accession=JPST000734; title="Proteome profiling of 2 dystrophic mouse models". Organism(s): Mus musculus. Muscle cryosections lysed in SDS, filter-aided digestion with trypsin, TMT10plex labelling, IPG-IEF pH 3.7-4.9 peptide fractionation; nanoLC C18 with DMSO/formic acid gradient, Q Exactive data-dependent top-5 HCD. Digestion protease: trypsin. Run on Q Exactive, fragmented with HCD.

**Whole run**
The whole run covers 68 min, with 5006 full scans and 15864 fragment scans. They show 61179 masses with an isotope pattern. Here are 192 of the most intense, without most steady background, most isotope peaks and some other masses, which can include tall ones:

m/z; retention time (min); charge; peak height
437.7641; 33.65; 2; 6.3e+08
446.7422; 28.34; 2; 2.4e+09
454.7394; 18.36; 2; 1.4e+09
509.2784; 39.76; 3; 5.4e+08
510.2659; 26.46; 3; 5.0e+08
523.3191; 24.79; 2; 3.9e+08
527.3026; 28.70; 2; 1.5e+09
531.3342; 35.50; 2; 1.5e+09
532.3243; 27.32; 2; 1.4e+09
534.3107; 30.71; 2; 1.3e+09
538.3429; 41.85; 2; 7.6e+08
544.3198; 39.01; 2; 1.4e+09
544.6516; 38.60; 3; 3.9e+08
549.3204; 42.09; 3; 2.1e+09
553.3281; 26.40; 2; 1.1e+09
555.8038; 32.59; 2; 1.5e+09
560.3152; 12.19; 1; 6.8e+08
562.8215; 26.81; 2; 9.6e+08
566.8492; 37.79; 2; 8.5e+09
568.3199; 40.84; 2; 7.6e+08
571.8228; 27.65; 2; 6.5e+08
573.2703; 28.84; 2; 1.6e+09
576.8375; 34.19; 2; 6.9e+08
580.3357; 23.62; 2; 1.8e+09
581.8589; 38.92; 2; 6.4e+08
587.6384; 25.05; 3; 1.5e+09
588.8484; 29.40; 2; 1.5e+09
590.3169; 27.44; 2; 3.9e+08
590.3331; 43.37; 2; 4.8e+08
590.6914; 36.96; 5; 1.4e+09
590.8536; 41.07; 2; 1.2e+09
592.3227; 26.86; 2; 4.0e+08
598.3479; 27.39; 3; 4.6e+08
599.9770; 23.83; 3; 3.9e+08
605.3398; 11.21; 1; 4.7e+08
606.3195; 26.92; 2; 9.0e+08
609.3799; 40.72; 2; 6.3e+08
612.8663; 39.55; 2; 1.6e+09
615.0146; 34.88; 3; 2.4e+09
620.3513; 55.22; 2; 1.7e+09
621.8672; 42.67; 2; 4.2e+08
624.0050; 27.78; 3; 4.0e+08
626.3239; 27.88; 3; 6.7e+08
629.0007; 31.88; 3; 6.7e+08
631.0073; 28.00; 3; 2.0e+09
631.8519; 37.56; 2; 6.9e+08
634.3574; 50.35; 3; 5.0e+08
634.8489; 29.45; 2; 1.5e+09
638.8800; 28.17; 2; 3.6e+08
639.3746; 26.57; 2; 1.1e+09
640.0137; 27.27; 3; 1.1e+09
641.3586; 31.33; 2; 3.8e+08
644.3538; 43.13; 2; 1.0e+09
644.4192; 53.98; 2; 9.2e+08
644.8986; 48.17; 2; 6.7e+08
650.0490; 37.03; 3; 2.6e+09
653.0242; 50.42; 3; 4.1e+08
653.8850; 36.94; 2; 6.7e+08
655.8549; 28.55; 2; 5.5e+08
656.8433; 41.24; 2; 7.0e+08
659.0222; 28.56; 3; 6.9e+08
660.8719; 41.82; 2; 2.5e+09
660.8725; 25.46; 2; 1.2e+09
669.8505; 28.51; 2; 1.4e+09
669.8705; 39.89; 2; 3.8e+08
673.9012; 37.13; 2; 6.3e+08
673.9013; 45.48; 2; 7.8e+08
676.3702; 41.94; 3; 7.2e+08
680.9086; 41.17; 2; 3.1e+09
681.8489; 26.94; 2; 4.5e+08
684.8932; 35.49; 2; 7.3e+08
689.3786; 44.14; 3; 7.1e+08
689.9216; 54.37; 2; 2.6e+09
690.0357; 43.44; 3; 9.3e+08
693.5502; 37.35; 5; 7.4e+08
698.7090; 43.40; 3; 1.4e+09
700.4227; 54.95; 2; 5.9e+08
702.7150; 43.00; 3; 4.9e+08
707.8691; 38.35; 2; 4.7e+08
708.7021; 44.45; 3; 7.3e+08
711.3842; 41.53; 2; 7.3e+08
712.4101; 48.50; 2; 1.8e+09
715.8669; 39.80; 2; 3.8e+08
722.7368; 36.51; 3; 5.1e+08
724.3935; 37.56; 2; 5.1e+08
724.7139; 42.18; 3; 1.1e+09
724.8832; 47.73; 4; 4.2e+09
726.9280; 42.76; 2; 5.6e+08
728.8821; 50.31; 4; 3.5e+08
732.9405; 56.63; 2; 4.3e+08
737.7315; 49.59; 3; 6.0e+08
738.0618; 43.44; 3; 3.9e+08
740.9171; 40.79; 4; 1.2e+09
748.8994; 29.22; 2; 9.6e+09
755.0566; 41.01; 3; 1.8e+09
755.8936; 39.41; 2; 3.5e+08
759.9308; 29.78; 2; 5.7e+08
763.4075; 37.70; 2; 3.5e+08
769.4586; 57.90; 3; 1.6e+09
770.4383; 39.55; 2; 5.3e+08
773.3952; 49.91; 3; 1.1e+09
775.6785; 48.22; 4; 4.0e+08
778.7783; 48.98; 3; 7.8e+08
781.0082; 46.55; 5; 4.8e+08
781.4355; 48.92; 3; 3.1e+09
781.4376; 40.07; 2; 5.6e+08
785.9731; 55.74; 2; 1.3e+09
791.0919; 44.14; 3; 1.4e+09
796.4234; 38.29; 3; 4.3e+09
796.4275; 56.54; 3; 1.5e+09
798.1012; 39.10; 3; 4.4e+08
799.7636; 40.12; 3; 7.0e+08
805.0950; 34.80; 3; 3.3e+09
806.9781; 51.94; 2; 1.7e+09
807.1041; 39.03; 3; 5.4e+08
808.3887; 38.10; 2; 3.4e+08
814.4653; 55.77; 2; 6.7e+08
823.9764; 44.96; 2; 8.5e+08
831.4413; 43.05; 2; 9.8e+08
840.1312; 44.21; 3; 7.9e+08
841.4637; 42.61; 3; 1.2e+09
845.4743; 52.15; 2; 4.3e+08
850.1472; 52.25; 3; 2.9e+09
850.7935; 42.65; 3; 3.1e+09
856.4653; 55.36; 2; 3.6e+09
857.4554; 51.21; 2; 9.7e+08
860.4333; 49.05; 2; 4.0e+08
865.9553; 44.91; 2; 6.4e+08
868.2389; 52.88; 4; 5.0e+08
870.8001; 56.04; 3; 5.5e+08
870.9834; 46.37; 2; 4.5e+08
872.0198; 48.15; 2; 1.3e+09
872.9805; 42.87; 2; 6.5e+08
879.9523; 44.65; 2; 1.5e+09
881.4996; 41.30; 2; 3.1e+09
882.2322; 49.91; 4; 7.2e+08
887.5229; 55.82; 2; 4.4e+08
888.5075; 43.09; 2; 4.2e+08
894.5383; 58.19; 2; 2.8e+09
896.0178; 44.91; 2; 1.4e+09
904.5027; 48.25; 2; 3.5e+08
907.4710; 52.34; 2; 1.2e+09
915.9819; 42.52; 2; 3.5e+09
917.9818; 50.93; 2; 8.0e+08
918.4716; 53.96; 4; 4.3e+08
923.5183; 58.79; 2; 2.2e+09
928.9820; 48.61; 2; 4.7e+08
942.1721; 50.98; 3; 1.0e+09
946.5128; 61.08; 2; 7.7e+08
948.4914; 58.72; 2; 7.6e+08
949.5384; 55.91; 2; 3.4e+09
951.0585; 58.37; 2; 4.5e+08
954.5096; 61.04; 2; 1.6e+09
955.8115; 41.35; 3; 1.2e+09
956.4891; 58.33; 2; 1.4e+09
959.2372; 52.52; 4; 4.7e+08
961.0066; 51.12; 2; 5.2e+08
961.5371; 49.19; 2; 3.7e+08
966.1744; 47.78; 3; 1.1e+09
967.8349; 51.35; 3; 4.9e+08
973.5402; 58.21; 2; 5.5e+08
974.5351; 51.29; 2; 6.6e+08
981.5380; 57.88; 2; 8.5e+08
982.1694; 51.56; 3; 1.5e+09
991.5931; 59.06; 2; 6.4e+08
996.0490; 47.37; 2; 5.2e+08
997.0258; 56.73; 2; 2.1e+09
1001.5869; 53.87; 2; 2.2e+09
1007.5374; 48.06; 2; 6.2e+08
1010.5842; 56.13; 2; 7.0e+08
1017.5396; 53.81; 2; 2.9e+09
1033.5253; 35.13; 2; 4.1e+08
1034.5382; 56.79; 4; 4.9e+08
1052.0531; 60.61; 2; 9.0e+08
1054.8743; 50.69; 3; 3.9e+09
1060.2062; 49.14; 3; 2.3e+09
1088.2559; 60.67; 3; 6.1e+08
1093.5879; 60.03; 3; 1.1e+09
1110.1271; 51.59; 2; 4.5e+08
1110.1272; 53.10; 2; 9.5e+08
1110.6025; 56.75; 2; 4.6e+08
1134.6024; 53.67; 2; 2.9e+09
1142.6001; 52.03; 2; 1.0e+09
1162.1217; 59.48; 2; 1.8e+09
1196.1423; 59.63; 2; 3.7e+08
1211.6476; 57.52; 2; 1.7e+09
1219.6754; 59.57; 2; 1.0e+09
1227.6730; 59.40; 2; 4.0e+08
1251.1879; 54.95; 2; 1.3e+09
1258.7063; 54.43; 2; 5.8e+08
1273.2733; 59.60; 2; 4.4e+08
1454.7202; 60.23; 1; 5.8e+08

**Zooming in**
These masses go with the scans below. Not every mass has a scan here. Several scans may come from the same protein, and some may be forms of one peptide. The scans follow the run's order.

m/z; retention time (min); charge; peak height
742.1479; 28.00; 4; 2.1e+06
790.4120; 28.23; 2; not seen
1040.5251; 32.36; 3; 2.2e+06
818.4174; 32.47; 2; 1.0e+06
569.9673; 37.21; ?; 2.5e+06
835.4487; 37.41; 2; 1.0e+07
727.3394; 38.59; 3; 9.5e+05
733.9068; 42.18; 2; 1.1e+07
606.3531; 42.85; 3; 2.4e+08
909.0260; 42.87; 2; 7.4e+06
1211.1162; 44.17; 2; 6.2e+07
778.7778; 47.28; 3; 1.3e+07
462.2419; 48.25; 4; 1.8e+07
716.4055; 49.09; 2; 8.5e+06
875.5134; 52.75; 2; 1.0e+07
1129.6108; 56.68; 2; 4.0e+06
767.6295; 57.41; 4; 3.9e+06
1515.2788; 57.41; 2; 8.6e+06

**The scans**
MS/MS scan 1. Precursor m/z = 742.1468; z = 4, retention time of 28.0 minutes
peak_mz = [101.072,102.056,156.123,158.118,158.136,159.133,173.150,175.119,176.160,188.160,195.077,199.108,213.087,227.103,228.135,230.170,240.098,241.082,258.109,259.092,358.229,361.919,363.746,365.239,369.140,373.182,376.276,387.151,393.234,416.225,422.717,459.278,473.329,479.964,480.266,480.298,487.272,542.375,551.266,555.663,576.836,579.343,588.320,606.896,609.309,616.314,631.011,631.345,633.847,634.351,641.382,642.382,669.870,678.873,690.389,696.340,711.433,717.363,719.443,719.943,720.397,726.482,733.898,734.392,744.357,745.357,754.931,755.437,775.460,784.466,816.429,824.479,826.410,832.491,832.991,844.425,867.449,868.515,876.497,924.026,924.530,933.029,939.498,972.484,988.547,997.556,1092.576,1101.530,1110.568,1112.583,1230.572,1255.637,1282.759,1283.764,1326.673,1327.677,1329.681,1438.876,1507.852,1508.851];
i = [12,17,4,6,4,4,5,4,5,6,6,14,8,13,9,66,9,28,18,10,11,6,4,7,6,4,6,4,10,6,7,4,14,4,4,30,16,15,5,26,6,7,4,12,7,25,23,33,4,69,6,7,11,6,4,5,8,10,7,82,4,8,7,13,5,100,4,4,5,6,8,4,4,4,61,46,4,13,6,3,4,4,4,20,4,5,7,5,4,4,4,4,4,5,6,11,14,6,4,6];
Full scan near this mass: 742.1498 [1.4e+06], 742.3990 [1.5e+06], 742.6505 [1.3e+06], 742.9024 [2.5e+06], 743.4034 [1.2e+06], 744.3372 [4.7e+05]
Putative IDs:
1. (tmt)-QEEEVQEEAPEPEEK(tmt)PRPK(tmt)	0.99
Ions assigned:
- 101.072: immonium Q
- 102.056: immonium E
- 199.108: int PE-CO
- 227.103: int PE
- 228.135: int VQ
- 230.170: whole tag
- 240.098: int QE-H2O
- 241.082: int EE-H2O
- 258.109: int QE
- 259.092: int EE
- 358.229: b1
- 361.919: y5+++
- 363.746: y4++
- 369.140: int QEE-H2O
- 376.276: y1
- 387.151: int QEE
- 459.278: a2
- 473.329: y2
- 480.298: y8+++
- 487.272: b2
- 542.375: y5++
- 555.663: y10+++
- 579.343: y11+++
- 588.320: a3
- 606.896: y6++
- 616.314: b3
- 711.433: y8-NH3++
- 717.363: a4
- 719.943: y8++
- 726.482: y4
- 745.357: b4
- 775.460: y9-H2O++
- 784.466: y9++
- 816.429: a5
- 824.479: y10-NH3++
- 826.410: b5-H2O
- 832.991: y10++
- 844.425: b5
- 868.515: y11++
- 924.026: y12-H2O++
- 924.530: y12-H2O++ 13C
- 933.029: y12++
- 939.498: int PEPEEK(tmt)
- 972.484: b6
- 988.547: y13-H2O++
- 997.556: y13++
- 1101.530: b7
- 1230.572: b8
- 1438.876: y8

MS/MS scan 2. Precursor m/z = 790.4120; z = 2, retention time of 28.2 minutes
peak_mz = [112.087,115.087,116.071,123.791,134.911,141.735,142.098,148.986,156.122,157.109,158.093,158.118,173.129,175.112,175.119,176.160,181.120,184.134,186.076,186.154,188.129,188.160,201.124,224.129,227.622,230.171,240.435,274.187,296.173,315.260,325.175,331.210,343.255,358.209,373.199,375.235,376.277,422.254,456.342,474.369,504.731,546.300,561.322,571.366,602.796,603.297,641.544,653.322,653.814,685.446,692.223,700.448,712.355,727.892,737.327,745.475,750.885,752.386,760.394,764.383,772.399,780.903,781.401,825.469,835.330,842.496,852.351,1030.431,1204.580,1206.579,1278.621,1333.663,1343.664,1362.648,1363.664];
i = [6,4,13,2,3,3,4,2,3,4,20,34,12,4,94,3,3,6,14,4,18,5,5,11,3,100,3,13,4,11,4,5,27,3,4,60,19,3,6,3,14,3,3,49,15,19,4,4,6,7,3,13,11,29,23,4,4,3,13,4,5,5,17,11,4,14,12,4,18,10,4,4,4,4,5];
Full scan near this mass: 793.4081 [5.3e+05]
Putative IDs:
1. (tmt)-LLDRDSC(cam)DTVR as its M+1 isotope	0.99
Ions assigned:
- 112.087: immonium R-NH3
- 157.109: y1-H2O
- 158.093: y1-NH3
- 173.129: int TV-CO
- 175.119: y1
- 201.124: int TV
- 230.171: whole tag
- 274.187: y2
- 315.260: a1
- 343.255: b1
- 358.209: y3-NH3
- 375.235: y3
- 456.342: b2
- 504.731: y8++
- 571.366: b3
- 602.796: b8++
- 603.297: b8++ 13C
- 653.322: b9++
- 737.327: y6
- 780.903: precursor-H2O++
- 781.401: precursor-NH3++
- 825.469: b5-NH3
- 835.330: y7-NH3
- 842.496: b5
- 852.351: y7
- 1204.580: b8

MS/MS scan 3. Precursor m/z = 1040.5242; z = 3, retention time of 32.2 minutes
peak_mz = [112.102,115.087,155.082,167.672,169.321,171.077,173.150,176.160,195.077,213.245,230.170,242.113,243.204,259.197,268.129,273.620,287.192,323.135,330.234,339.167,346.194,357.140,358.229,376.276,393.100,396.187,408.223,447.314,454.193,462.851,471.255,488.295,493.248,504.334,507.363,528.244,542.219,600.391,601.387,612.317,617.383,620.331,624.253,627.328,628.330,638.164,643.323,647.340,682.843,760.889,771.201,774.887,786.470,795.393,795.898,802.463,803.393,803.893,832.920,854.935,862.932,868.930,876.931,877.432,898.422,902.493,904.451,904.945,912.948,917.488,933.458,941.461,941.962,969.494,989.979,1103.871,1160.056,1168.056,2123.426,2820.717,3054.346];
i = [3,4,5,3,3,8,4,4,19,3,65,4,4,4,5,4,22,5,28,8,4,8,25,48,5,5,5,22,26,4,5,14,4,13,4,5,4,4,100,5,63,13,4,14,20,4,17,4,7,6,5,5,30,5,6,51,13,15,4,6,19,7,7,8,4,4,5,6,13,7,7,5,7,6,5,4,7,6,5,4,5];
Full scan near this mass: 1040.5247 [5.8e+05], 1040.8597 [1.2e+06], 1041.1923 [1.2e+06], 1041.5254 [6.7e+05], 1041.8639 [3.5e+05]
Putative IDs:
1. (tmt)-GAPGDRGEAGPP(ox)GPAGFAGPP(ox)GADGQP(ox)GAK(tmt)	0.35
2. (tmt)-GAP(ox)GDRGEAGPPGPAGFAGPP(ox)GADGQP(ox)GAK(tmt)	0.25
Ions assigned for the leading candidate:
- 230.170: whole tag
- 242.113: int P(ox)GA
- 259.197: a1
- 268.129: int GPP(ox)
- 287.192: b1
- 330.234: a2
- 339.167: int AGPP(ox)
- 357.140: int P(ox)GAD
- 358.229: b2
- 376.276: y1
- 396.187: int P(ox)GPAG
- 447.314: y2
- 454.193: int PP(ox)GAD
- 504.334: y3
- 542.219: int P(ox)GADGQ
- 617.383: y4
- 627.328: b5
- 628.330: y11++
- 682.843: b13++
- 795.393: b16++
- 795.898: b16++ 13C
- 802.463: y6
- 868.930: b17++
- 904.451: b18++
- 904.945: b18++ 13C
- 917.488: y7
- 969.494: b8
- 1160.056: y24-H2O++

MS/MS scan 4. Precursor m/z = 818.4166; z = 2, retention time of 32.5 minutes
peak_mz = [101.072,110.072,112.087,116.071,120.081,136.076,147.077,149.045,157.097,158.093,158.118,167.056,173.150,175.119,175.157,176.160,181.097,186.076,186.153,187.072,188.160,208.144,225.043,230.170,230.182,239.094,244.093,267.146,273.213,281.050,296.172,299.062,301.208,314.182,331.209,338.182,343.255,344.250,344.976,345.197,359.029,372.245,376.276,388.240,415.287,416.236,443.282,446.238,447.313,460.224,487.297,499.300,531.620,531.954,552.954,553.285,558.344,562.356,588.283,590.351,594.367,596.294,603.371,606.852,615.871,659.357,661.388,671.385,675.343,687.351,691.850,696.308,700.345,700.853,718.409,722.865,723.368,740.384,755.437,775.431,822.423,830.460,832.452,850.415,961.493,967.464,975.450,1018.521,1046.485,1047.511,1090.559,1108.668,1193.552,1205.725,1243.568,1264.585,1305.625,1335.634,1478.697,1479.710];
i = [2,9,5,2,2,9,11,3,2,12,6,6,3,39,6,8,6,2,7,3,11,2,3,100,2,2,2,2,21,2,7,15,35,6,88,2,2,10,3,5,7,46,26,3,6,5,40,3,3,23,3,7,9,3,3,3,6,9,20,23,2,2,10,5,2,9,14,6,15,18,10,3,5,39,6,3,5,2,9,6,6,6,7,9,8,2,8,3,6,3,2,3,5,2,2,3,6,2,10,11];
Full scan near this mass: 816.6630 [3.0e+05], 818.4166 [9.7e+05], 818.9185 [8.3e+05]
Putative IDs:
1. (tmt)-AAAFAGGGEGATDGVR	0.99
Ions assigned:
- 112.087: immonium R-NH3
- 120.081: immonium F
- 157.097: int GV
- 158.093: y1-NH3
- 175.119: y1
- 187.072: int GE
- 230.170: whole tag
- 244.093: int GGE
- 273.213: a1
- 301.208: b1
- 314.182: y3-NH3
- 331.209: y3
- 344.250: a2
- 372.245: b2
- 415.287: a3
- 443.282: b3
- 446.238: y4
- 562.356: a4
- 590.351: b4
- 661.388: b5
- 675.343: y7
- 718.409: b6
- 775.431: b7
- 832.452: b8
- 961.493: b9
- 975.450: y11
- 1018.521: b10
- 1046.485: y12
- 1193.552: y13
- 1264.585: y14
- 1305.625: b13
- 1335.634: y15

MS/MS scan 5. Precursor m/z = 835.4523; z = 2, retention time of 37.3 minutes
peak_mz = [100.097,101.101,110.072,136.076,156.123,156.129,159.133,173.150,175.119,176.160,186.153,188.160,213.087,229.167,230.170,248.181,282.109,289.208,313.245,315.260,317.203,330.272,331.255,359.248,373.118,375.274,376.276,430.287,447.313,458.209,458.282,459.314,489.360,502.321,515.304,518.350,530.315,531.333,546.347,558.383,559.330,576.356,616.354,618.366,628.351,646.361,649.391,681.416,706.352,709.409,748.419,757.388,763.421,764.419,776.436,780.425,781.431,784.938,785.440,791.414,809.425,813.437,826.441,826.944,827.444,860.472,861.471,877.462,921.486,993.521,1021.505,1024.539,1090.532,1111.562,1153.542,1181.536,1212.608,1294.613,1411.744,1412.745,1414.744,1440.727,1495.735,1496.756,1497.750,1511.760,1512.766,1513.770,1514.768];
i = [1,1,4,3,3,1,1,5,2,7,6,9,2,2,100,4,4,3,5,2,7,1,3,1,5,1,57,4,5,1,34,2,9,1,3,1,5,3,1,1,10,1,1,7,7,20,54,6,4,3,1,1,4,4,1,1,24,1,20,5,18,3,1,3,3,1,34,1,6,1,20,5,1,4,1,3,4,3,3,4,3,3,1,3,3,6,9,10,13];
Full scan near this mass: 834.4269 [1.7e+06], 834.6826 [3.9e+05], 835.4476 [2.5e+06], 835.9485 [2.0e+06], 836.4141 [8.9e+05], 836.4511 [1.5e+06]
Putative IDs:
1. (tmt)-K(succ)TSYPDC(cam)IK(tmt)	0.90
Ions assigned:
- 136.076: immonium Y
- 213.087: int PD
- 230.170: whole tag
- 359.248: y1-NH3
- 373.118: int PDC(cam)
- 376.276: y1
- 430.287: a1
- 458.282: b1
- 489.360: y2
- 531.333: a2
- 559.330: b2
- 618.366: a3
- 628.351: b3-H2O
- 646.361: b3
- 649.391: y3
- 764.419: y4
- 781.431: a4
- 791.414: b4-H2O
- 809.425: b4
- 826.441: precursor-H2O++
- 826.944: precursor-H2O++ 13C
- 827.444: precursor-H2O++ 13C2
- 861.471: y5
- 1021.505: b6
- 1024.539: y6
- 1111.562: y7
- 1153.542: a7
- 1181.536: b7
- 1212.608: y8
- 1294.613: b8

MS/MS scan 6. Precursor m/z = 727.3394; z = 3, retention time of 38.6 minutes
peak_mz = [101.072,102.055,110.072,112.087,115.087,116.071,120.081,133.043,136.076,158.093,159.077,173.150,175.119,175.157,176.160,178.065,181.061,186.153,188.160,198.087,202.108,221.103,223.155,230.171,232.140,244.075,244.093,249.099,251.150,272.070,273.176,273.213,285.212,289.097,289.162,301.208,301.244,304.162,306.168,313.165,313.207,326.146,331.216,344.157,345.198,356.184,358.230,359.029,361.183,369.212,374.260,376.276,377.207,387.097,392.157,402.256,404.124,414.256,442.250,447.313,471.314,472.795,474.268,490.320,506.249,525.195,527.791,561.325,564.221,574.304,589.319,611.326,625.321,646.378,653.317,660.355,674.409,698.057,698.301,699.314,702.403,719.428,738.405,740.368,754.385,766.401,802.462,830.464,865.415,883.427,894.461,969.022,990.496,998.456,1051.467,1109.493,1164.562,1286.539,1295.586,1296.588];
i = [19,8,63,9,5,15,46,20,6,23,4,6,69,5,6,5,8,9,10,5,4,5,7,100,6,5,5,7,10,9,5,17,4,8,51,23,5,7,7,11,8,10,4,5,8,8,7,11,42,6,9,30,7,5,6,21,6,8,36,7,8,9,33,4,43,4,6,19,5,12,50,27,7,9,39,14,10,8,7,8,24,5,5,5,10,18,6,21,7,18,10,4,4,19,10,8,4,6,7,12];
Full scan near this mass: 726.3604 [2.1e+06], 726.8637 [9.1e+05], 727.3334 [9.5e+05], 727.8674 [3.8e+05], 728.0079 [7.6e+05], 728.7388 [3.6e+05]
Putative IDs:
1. (tmt)-M(ox)EFLQC(cam)QDEE(me)HIGER	0.45
2. (tmt)-M(ox)EFLQC(cam)QDE(me)EHIGER	0.45
Ions assigned for the leading candidate:
- 101.072: immonium Q
- 102.055: immonium E
- 110.072: immonium H
- 112.087: immonium R-NH3
- 120.081: immonium F
- 133.043: immonium C(cam)
- 158.093: y1-NH3
- 175.119: y1
- 230.171: whole tag
- 304.162: y2
- 306.168: y5++
- 344.157: y3-NH3
- 361.183: y3
- 377.207: b1
- 404.124: int C(cam)QD
- 442.250: b2-CH4SO
- 474.268: y4
- 506.249: b2
- 525.195: int DEE(me)H
- 589.319: b3-CH4SO
- 611.326: y5
- 625.321: a3
- 653.317: b3
- 702.403: b4-CH4SO
- 738.405: a4
- 754.385: y6
- 766.401: b4
- 830.464: b5-CH4SO
- 865.415: y7-H2O
- 883.427: y7
- 894.461: b5
- 990.496: b6-CH4SO
- 998.456: y8
- 1109.493: y9-NH3
- 1286.539: y10

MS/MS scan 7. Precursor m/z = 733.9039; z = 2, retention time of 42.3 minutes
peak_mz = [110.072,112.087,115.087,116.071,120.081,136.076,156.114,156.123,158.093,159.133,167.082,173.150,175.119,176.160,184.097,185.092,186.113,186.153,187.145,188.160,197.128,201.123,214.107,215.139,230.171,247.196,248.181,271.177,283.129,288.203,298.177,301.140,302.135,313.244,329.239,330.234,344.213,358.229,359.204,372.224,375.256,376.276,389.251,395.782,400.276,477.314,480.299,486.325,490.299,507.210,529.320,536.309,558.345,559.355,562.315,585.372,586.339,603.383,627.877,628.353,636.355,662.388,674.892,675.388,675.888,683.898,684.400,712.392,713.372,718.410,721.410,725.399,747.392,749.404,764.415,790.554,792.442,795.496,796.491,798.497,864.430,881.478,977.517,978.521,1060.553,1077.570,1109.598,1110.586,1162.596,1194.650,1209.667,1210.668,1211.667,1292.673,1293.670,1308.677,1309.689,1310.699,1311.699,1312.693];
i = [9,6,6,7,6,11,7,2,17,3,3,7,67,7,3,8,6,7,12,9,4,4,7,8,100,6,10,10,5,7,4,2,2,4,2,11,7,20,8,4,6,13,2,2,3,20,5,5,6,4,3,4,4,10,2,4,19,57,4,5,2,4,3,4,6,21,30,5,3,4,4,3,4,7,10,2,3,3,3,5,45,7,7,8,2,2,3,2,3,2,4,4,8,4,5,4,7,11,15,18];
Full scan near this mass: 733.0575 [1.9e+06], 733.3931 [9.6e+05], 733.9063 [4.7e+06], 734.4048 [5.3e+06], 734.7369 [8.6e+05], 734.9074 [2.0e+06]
Putative IDs:
1. (tmt)-QK(succ)YDITTLR	0.90
Ions assigned:
- 112.087: immonium R-NH3
- 136.076: immonium Y
- 158.093: y1-NH3
- 175.119: y1
- 230.171: whole tag
- 271.177: y2-NH3
- 288.203: y2
- 330.234: a1
- 358.229: b1
- 372.224: y3-NH3
- 389.251: y3
- 490.299: y4
- 507.210: int K(succ)YD
- 558.345: a2
- 585.372: y5-H2O
- 586.339: b2
- 603.383: y5
- 718.410: y6
- 721.410: a3
- 725.399: precursor-NH3++
- 749.404: b3
- 864.430: b4
- 881.478: y7
- 977.517: b5
- 978.521: b5 13C
- 1060.553: b6-H2O

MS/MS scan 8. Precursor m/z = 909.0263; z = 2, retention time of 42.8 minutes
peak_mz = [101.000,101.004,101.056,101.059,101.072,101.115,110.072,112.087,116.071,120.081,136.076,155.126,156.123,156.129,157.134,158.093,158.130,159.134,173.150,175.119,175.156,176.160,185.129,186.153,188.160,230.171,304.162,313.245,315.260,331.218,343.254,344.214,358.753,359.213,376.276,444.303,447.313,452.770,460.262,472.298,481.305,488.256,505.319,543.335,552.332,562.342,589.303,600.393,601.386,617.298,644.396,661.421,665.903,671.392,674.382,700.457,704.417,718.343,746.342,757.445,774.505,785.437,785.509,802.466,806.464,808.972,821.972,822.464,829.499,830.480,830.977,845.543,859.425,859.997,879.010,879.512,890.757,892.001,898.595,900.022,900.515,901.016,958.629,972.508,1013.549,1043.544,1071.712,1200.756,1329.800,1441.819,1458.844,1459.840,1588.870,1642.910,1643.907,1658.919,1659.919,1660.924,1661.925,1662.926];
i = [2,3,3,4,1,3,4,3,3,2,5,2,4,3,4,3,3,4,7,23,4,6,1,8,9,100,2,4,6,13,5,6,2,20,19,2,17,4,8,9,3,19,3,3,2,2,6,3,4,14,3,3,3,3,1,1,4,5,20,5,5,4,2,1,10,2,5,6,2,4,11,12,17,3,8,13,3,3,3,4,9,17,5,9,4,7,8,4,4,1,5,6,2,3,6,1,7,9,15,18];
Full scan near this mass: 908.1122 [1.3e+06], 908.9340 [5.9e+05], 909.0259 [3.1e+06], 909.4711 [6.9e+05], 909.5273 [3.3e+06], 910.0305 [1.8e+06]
Putative IDs:
1. (tmt)-EEEELIALK(tmt)ER	0.99
Ions assigned:
- 112.087: immonium R-NH3
- 158.093: y1-NH3
- 175.119: y1
- 230.171: whole tag
- 304.162: y2
- 331.218: a1
- 359.213: b1
- 460.262: a2
- 488.256: b2
- 589.303: a3
- 600.393: int LK(tmt)E
- 617.298: b3
- 644.396: y3-NH3
- 661.421: y3
- 718.343: a4
- 746.342: b4
- 757.445: b9++
- 774.505: y4
- 821.972: b10++
- 845.543: y5
- 859.425: b5
- 900.022: precursor-H2O++
- 900.515: precursor-NH3++
- 901.016: precursor-NH3++ 13C
- 958.629: y6
- 972.508: b6
- 1043.544: b7
- 1071.712: y7
- 1200.756: y8
- 1329.800: y9
- 1441.819: y10-NH3
- 1458.844: y10
- 1459.840: y10 13C

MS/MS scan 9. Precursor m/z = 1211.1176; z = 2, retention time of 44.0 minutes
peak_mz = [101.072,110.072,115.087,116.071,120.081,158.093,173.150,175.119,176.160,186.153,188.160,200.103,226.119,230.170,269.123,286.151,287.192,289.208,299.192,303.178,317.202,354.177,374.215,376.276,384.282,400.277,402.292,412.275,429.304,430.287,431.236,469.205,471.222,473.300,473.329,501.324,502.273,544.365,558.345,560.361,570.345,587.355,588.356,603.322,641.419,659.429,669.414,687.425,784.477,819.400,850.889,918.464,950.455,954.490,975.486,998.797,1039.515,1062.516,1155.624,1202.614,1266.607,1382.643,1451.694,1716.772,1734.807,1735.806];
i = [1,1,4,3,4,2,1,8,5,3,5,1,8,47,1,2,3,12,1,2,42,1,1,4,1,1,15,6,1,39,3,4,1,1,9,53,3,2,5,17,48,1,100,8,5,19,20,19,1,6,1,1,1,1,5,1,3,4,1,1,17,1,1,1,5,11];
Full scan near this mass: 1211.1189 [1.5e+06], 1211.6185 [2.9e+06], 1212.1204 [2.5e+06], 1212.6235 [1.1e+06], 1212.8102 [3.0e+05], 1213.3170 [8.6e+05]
Putative IDs:
1. (tmt)-SLASVPQQN(deam)GFSGVSETAGAQR	0.85
Ions assigned:
- 101.072: immonium Q
- 120.081: immonium F
- 158.093: y1-NH3
- 175.119: y1
- 200.103: int AQ
- 226.119: int PQ
- 230.170: whole tag
- 286.151: y2-NH3
- 289.208: a1
- 303.178: y2
- 317.202: b1
- 354.177: int PQQ
- 374.215: y3
- 402.292: a2
- 412.275: b2-H2O
- 430.287: b2
- 431.236: y4
- 469.205: int PQQN(deam)
- 473.329: a3
- 501.324: b3
- 502.273: y5
- 560.361: a4
- 570.345: b4-H2O
- 588.356: b4
- 603.322: y6
- 659.429: a5
- 669.414: b5-H2O
- 687.425: b5
- 784.477: b6
- 819.400: y8
- 918.464: y9
- 975.486: y10
- 1062.516: y11
- 1155.624: b9
- 1266.607: y13
- 1734.807: y17

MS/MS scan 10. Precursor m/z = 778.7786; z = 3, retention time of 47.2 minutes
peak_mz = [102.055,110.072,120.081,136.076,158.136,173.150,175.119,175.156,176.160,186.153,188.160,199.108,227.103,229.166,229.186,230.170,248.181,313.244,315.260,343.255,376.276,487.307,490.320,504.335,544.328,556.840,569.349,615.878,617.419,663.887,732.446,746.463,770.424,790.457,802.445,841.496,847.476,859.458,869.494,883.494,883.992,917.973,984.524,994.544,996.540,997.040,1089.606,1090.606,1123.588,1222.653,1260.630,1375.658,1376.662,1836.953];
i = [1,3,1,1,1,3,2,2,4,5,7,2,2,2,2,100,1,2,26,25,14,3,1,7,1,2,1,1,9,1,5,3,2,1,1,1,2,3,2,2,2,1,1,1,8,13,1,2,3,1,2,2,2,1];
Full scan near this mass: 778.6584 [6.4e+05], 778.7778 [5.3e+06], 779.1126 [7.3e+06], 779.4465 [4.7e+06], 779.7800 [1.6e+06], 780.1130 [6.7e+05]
Putative IDs: unassigned

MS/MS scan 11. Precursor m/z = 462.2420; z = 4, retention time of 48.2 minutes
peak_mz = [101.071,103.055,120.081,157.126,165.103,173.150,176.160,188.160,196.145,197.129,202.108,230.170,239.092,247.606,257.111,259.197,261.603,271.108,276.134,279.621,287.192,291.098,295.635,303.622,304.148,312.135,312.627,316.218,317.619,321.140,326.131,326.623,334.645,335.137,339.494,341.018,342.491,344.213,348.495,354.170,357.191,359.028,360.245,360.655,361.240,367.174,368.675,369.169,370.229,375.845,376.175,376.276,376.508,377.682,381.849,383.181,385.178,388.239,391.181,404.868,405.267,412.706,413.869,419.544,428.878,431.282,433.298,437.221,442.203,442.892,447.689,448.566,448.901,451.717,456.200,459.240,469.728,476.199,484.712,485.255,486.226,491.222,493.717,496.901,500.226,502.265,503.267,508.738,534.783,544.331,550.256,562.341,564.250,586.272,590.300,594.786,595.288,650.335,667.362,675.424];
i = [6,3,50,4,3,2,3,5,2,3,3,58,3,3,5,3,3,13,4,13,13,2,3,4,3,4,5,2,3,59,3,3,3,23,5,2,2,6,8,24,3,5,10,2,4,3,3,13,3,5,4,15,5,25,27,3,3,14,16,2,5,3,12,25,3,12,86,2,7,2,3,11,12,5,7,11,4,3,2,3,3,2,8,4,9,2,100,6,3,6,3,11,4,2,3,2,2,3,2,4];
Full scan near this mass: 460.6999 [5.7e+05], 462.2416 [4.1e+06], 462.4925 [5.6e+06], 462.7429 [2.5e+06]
Putative IDs:
1. (tmt)-GTDFQLNQLEGK(tmt) with a calcium ion in place of two protons (+37.947 Da); the site is not settled	0.90
Ions assigned:
- 101.071: immonium Q
- 120.081: immonium F
- 230.170: whole tag
- 259.197: a1
- 287.192: b1
- 357.191: y4++
- 360.245: a2
- 370.229: b2-H2O
- 376.276: y1
- 388.239: b2
- 412.706: y5-NH3++
- 433.298: y2
- 469.728: y6-NH3++
- 485.255: b3-H2O
- 503.267: b3
- 534.783: y7++
- 590.300: y8-NH3++
- 650.335: b4

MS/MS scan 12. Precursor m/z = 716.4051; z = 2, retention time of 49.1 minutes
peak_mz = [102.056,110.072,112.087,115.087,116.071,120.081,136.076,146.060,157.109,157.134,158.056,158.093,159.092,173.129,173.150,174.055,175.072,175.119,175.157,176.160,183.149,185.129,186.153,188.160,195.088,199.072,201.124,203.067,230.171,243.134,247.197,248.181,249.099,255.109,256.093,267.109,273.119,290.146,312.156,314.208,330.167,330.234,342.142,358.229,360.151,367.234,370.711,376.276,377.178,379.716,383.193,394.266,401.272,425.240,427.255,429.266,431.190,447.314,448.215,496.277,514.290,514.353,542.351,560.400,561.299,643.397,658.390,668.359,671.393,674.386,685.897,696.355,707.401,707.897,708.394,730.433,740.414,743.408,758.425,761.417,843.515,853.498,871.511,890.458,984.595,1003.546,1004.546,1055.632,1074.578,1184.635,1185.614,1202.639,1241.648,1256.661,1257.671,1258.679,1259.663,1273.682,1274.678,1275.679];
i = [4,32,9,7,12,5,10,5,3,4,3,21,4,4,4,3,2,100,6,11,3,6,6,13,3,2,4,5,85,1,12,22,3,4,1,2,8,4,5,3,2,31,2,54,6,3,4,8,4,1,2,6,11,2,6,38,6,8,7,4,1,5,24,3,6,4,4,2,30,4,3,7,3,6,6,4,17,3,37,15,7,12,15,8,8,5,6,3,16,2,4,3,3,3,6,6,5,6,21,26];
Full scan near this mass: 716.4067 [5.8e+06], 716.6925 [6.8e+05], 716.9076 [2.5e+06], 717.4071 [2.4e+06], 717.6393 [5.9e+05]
Putative IDs:
1. (tmt)-QALESILASDR	0.99
Ions assigned:
- 102.056: immonium E
- 112.087: immonium R-NH3
- 157.109: y1-H2O
- 157.134: int AL-CO
- 158.093: y1-NH3
- 173.129: int SI-CO
- 175.072: int SD-CO
- 175.119: y1
- 185.129: int AL
- 201.124: int SI
- 203.067: int SD
- 230.171: whole tag
- 243.134: int LE
- 273.119: y2-NH3
- 290.146: y2
- 312.156: int LES-H2O
- 314.208: int SIL
- 330.167: int LES
- 330.234: a1
- 358.229: b1
- 360.151: y3-NH3
- 377.178: y3
- 401.272: a2
- 429.266: b2
- 431.190: y4-NH3
- 448.215: y4
- 514.353: a3
- 542.351: b3
- 561.299: y5
- 643.397: a4
- 671.393: b4
- 674.386: y6
- 707.401: precursor-H2O++
- 707.897: precursor-NH3++
- 708.394: precursor-NH3++ 13C
- 730.433: a5
- 740.414: b5-H2O
- 743.408: y7-H2O
- 758.425: b5
- 761.417: y7
- 843.515: a6
- 853.498: b6-H2O
- 871.511: b6
- 890.458: y8
- 984.595: b7
- 1003.546: y9
- 1004.546: y9 13C
- 1055.632: b8
- 1074.578: y10

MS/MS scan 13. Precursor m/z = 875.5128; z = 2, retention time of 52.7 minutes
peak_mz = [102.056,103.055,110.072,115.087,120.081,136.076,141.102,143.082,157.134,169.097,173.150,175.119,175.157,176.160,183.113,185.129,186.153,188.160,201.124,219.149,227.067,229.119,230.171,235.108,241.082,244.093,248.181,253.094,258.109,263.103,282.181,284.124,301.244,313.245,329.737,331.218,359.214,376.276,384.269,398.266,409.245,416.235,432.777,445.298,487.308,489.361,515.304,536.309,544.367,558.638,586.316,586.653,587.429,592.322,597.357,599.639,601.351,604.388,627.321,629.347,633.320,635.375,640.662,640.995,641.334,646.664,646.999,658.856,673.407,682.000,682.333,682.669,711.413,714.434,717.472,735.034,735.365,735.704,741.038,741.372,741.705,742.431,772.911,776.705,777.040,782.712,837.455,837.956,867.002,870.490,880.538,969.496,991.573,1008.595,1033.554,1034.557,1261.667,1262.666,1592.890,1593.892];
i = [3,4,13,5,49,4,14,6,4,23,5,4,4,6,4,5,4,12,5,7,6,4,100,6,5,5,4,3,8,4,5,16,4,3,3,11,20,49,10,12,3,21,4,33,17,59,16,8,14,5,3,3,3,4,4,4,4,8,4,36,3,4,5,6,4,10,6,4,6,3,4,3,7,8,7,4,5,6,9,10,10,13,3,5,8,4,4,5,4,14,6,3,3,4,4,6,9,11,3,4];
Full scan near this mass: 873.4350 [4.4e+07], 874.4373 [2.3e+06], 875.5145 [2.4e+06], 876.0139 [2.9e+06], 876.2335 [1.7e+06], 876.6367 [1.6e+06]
Putative IDs:
1. (tmt)-EGVNIQYLDLK(tmt)	0.99
Ions assigned:
- 102.056: immonium E
- 136.076: immonium Y
- 230.171: whole tag
- 331.218: a1
- 359.214: b1
- 376.276: y1
- 416.235: b2
- 487.308: a3
- 489.361: y2
- 515.304: b3
- 601.351: a4
- 604.388: y3
- 629.347: b4
- 714.434: a5
- 717.472: y4
- 742.431: b5
- 867.002: precursor-NH3++
- 870.490: b6
- 880.538: y5
- 991.573: y6-NH3
- 1008.595: y6
- 1033.554: b7
- 1261.667: b9
- 1262.666: b9 13C

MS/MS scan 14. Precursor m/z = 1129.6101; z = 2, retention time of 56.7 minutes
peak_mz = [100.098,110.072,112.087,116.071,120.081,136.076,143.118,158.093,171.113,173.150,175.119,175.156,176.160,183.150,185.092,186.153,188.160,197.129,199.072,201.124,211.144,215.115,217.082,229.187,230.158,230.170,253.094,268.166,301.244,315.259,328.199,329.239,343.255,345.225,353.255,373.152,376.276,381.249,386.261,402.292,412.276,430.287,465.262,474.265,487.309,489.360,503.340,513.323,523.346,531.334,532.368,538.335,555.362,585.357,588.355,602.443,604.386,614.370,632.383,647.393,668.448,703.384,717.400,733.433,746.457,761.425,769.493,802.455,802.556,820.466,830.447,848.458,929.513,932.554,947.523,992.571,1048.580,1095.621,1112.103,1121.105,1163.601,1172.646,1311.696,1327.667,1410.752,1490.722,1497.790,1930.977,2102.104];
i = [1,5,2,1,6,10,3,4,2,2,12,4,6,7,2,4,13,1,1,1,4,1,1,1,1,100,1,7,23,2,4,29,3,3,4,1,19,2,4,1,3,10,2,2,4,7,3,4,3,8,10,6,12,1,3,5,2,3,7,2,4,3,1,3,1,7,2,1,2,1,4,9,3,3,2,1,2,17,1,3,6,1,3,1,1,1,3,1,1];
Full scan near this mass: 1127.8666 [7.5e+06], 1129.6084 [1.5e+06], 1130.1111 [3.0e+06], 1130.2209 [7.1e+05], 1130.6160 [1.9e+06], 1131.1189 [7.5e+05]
Putative IDs:
1. (tmt)-VTTTESVTDYYTLPIGIR	0.99
Ions assigned:
- 112.087: immonium R-NH3
- 136.076: immonium Y
- 143.118: int IG-CO
- 158.093: y1-NH3
- 171.113: int IG
- 175.119: y1
- 183.150: int LP-CO
- 199.072: int ES-H2O
- 201.124: int VT
- 211.144: int LP
- 217.082: int ES
- 230.170: whole tag
- 268.166: int PIG
- 301.244: a1
- 328.199: y3-NH3
- 329.239: b1
- 345.225: y3
- 381.249: int LPIG
- 402.292: a2
- 412.276: b2-H2O
- 430.287: b2
- 503.340: a3
- 513.323: b3-H2O
- 531.334: b3
- 538.335: y5-NH3
- 555.362: y5
- 604.386: a4
- 614.370: b4-H2O
- 632.383: b4
- 668.448: y6
- 733.433: a5
- 761.425: b5
- 769.493: y7
- 820.466: a6
- 830.447: b6-H2O
- 848.458: b6
- 929.513: b7-H2O
- 932.554: y8
- 947.523: b7
- 1048.580: b8
- 1095.621: y9
- 1121.105: precursor-NH3++
- 1163.601: b9
- 1311.696: y11
- 1410.752: y12
- 1497.790: y13

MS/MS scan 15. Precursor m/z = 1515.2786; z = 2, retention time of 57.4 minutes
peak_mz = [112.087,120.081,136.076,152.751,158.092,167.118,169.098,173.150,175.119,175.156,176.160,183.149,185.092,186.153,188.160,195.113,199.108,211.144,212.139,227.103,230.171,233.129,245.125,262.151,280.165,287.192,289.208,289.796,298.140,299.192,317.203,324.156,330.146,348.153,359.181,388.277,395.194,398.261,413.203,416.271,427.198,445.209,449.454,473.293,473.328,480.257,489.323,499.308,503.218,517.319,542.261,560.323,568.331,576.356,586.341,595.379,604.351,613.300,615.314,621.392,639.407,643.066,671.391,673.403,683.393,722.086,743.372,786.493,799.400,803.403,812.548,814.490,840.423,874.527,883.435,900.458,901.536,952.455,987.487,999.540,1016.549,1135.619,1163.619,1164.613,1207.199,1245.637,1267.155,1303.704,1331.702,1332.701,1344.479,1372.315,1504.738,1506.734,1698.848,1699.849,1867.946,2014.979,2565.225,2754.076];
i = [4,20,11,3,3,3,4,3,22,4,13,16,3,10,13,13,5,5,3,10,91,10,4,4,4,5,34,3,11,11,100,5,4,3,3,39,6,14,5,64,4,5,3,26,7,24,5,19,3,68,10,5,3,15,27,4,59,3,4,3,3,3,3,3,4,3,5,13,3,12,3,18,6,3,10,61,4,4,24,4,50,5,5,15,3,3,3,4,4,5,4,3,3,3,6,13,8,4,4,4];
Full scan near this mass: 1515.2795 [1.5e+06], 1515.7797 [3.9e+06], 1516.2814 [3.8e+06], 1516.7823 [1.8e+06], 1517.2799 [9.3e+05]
Putative IDs:
1. (tmt)-SVTSPISDFPAPPPYSAVSPPPEAFSR	0.99
Ions assigned:
- 112.087: immonium R-NH3
- 120.081: immonium F
- 136.076: immonium Y
- 158.092: y1-NH3
- 167.118: int PP-CO
- 169.098: int PA
- 175.119: y1
- 183.149: int PI-CO
- 185.092: int SP
- 195.113: int PP
- 199.108: int PE-CO
- 211.144: int PI
- 227.103: int PE
- 230.171: whole tag
- 245.125: y2-NH3
- 262.151: y2
- 289.208: a1
- 298.140: int PEA
- 317.203: b1
- 324.156: int PPE
- 330.146: int PYS-H2O
- 348.153: int PYS
- 388.277: a2
- 395.194: int PPEA
- 398.261: b2-H2O
- 413.203: int PISD
- 416.271: b2
- 445.209: int PPYS
- 480.257: y4
- 489.323: a3
- 499.308: b3-H2O
- 517.319: b3
- 542.261: int PPPYS
- 576.356: a4
- 586.341: b4-H2O
- 604.351: b4
- 613.300: int PPPYSA
- 615.314: int PPYSAV
- 683.393: b5-H2O
- 786.493: a6
- 803.403: y7
- 814.490: b6
- 883.435: y8-NH3
- 900.458: y8
- 987.487: y9
- 1016.549: b8
- 1135.619: a9
- 1163.619: b9
- 1303.704: a11
- 1331.702: b11
- 1332.701: b11 13C
- 1504.738: y14
- 1698.848: y16

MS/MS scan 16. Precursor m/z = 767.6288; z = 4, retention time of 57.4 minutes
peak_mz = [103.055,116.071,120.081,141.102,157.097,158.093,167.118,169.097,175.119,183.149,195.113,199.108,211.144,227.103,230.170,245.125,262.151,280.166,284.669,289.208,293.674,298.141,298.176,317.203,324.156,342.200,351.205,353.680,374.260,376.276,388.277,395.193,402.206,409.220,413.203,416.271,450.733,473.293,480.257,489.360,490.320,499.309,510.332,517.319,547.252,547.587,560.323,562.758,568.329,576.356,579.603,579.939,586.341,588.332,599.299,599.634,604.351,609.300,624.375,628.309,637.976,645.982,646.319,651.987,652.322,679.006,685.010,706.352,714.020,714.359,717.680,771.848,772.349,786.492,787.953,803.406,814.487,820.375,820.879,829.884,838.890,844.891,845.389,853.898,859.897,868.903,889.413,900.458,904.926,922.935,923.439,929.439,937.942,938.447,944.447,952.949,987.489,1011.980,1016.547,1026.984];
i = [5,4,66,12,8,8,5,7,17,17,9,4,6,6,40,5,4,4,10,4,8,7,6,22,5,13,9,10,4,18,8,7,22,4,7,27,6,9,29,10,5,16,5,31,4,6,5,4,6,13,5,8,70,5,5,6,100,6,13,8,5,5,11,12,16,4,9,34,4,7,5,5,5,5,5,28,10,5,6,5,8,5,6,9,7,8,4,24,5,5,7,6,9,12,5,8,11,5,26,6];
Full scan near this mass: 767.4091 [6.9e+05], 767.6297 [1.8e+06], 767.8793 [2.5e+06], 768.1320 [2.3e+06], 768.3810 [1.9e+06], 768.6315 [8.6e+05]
Putative IDs: none found

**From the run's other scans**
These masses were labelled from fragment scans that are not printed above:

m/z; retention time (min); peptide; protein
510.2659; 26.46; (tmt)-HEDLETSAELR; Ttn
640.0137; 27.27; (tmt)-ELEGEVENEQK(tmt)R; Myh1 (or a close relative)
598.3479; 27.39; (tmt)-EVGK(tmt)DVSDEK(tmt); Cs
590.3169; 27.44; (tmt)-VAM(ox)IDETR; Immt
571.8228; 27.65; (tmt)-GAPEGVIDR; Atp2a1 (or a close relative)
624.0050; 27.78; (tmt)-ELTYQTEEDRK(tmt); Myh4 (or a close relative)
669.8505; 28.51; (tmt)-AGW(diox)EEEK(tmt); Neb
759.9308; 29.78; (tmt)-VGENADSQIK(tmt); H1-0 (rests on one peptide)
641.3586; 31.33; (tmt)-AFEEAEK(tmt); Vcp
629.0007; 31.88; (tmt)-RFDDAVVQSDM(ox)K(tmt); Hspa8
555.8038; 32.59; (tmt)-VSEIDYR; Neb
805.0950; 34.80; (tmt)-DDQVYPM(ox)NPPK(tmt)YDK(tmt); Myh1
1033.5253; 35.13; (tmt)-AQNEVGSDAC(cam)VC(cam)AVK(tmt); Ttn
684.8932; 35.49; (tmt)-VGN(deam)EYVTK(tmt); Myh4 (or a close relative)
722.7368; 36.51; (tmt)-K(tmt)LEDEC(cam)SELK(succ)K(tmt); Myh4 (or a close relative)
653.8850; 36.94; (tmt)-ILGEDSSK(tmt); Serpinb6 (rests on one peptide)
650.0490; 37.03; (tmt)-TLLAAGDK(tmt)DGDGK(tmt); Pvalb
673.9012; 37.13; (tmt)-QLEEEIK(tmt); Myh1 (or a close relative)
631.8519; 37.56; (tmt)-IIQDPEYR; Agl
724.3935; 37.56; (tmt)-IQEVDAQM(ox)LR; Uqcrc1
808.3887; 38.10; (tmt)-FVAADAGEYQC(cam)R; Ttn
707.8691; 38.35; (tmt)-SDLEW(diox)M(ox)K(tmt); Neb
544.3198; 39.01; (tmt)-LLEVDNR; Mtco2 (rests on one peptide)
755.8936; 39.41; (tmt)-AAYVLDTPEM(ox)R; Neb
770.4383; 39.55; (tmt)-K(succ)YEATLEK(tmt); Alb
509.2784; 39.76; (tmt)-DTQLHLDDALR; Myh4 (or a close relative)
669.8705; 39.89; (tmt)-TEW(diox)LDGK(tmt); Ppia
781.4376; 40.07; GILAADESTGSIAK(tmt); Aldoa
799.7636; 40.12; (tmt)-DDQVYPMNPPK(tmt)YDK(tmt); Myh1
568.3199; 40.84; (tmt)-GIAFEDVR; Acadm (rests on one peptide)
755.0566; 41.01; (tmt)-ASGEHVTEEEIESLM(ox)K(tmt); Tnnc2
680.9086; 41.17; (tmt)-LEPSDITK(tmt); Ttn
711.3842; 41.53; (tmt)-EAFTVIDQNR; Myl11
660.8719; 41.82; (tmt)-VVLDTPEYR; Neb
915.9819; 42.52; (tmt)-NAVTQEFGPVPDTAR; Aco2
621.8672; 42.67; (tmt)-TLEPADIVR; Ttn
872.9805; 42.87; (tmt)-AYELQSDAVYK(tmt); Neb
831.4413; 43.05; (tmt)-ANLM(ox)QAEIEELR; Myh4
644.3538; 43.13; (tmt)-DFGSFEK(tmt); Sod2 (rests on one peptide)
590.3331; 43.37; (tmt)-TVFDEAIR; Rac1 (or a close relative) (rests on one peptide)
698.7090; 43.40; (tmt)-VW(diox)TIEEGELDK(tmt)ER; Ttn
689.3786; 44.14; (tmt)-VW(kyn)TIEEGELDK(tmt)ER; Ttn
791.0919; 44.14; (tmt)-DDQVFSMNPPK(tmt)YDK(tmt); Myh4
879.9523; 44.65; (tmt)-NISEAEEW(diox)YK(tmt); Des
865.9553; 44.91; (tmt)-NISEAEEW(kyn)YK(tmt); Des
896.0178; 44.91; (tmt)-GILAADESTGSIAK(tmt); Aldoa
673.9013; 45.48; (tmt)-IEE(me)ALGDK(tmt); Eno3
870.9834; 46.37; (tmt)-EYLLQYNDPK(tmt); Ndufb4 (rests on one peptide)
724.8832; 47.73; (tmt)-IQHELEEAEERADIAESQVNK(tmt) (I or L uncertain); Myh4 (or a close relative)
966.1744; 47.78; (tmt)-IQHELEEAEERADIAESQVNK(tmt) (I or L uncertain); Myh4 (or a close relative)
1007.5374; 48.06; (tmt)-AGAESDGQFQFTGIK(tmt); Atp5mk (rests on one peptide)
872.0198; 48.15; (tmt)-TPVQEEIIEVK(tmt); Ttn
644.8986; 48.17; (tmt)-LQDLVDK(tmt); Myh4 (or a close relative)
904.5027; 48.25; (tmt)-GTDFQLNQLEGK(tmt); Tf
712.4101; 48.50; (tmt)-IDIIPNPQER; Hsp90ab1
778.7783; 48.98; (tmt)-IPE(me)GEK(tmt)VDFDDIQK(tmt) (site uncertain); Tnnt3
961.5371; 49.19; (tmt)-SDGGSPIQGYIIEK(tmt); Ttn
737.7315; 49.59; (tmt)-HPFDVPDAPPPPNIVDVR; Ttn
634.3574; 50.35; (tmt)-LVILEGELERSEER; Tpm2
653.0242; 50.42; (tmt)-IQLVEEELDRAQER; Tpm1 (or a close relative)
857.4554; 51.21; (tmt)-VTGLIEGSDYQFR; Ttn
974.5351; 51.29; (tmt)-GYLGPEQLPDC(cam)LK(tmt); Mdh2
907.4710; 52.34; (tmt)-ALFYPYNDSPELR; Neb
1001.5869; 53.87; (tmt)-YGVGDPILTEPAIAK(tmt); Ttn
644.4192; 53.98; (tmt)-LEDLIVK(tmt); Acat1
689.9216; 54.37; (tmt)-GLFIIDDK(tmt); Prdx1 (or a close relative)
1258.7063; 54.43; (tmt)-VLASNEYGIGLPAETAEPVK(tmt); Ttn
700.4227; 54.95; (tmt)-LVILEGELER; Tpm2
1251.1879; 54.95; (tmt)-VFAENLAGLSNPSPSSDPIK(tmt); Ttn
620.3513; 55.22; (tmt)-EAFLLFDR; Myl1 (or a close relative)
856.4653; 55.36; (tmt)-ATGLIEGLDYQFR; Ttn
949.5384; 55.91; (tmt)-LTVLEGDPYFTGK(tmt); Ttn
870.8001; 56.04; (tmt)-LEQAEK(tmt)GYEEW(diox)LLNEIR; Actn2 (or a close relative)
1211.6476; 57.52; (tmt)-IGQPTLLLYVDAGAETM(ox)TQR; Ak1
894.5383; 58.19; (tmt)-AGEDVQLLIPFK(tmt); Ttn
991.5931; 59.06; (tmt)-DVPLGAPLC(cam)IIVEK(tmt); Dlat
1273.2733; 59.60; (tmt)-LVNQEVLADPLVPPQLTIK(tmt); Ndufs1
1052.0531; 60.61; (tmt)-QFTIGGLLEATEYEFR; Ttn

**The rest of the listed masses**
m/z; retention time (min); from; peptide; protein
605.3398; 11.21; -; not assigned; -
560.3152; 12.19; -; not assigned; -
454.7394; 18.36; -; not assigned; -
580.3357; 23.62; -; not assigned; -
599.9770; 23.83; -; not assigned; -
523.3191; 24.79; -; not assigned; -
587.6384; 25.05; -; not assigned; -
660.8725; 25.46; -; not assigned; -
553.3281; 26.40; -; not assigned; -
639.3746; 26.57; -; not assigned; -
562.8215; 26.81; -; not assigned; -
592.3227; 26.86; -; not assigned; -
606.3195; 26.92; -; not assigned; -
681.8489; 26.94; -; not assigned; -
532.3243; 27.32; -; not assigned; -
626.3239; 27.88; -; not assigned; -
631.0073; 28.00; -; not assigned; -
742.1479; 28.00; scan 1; (tmt)-QEEEVQEEAPEPEEK(tmt)PRPK(tmt); a variant or close relative of Tnnt3
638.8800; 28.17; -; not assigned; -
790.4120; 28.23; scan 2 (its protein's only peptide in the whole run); (tmt)-LLDRDSC(cam)DTVR as its M+1 isotope; Hspbp1 (rests on one peptide)
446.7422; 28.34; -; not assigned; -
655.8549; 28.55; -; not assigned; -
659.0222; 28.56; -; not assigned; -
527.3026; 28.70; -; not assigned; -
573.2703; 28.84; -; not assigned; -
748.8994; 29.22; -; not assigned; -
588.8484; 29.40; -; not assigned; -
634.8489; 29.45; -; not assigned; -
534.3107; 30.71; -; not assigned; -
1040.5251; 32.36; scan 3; (tmt)-GAPGDRGEAGPP(ox)GPAGFAGPP(ox)GADGQP(ox)GAK(tmt) (only a guess); Col1a1, if the peptide is right
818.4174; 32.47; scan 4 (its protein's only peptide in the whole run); (tmt)-AAAFAGGGEGATDGVR; Tpbgl (rests on one peptide)
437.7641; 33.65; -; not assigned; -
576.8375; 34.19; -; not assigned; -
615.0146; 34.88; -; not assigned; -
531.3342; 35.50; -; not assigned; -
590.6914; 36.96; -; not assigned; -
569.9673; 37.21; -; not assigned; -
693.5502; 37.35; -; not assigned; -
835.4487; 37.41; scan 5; (tmt)-K(succ)TSYPDC(cam)IK(tmt); Tf
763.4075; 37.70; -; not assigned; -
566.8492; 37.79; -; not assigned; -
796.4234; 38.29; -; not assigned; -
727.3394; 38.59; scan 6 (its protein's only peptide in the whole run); (tmt)-M(ox)EFLQC(cam)QDEE(me)HIGER (site uncertain); Ttn (rests on one peptide)
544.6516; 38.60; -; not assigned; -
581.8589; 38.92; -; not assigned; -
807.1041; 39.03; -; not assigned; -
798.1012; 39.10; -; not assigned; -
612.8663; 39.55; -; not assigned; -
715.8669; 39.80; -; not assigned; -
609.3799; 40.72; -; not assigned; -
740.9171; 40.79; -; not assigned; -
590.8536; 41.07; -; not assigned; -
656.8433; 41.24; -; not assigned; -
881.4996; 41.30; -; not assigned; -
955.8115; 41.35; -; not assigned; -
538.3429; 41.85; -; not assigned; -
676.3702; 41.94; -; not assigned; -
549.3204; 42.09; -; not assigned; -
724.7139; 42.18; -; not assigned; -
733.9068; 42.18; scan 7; (tmt)-QK(succ)YDITTLR; Tnnt3
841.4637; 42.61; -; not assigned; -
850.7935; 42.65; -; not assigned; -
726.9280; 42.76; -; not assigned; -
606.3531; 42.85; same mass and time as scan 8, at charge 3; (tmt)-EEEELIALK(tmt)ER; Tnnt3
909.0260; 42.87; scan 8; (tmt)-EEEELIALK(tmt)ER; Tnnt3
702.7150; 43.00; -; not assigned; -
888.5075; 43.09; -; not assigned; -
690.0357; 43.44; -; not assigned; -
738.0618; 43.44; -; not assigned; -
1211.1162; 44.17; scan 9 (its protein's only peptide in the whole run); (tmt)-SLASVPQQN(deam)GFSGVSETAGAQR; Synpo2 (rests on one peptide)
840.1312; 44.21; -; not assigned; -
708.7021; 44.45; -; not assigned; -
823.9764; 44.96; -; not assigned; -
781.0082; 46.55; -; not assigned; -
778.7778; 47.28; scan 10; not assigned; -
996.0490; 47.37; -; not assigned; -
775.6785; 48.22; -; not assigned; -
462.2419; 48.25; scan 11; (tmt)-GTDFQLNQLEGK(tmt) plus a calcium ion in place of two protons (+37.947 Da), site not determined; Tf
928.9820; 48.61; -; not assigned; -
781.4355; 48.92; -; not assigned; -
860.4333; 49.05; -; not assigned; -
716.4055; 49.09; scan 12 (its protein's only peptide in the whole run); (tmt)-QALESILASDR; Rab3gap2 (rests on one peptide)
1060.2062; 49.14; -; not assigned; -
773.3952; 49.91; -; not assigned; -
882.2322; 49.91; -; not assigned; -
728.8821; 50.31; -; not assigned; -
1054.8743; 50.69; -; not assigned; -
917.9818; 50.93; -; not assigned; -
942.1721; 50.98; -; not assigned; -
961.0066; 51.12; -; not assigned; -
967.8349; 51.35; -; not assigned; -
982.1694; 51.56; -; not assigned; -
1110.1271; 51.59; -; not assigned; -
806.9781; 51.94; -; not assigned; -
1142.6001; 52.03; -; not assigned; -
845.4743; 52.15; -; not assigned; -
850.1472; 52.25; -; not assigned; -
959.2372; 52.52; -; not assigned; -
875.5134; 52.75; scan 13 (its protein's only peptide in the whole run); (tmt)-EGVNIQYLDLK(tmt); Nup133 (rests on one peptide)
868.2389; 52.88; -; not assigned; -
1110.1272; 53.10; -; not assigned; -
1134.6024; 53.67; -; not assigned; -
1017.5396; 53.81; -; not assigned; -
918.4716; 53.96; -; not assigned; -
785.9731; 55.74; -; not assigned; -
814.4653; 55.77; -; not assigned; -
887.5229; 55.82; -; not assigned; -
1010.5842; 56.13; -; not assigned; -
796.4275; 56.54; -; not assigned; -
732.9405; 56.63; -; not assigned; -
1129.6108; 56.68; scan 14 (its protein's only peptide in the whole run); (tmt)-VTTTESVTDYYTLPIGIR; Gusb (rests on one peptide)
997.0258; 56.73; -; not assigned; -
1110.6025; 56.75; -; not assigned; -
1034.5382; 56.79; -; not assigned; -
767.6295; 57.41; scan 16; not assigned; -
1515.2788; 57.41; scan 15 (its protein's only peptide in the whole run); (tmt)-SVTSPISDFPAPPPYSAVSPPPEAFSR; Synpo2 (rests on one peptide)
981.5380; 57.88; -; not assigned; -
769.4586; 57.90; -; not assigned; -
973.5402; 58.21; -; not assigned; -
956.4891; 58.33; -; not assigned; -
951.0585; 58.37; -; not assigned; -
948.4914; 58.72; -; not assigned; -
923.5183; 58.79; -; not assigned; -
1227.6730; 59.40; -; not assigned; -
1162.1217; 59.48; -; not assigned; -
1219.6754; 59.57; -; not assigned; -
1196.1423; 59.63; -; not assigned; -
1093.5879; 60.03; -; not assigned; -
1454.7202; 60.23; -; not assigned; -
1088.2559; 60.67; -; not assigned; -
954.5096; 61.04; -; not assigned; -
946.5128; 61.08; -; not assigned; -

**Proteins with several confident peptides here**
- Scans 1, 7 and 8: 3 peptides of Troponin T, fast skeletal muscle (Tnnt3, Q9QZ47) or of its close relatives.
- Scans 5 and 11: 2 peptides of Serotransferrin (Tf, Q921I1). These scans cover residues 61-69 and 123-134 of its 697 residues.
- Scans 9 and 15: 2 peptides of Synaptopodin-2 (Synpo2, Q91YE8). These scans cover residues 552-573 and 600-626 of its 1087 residues.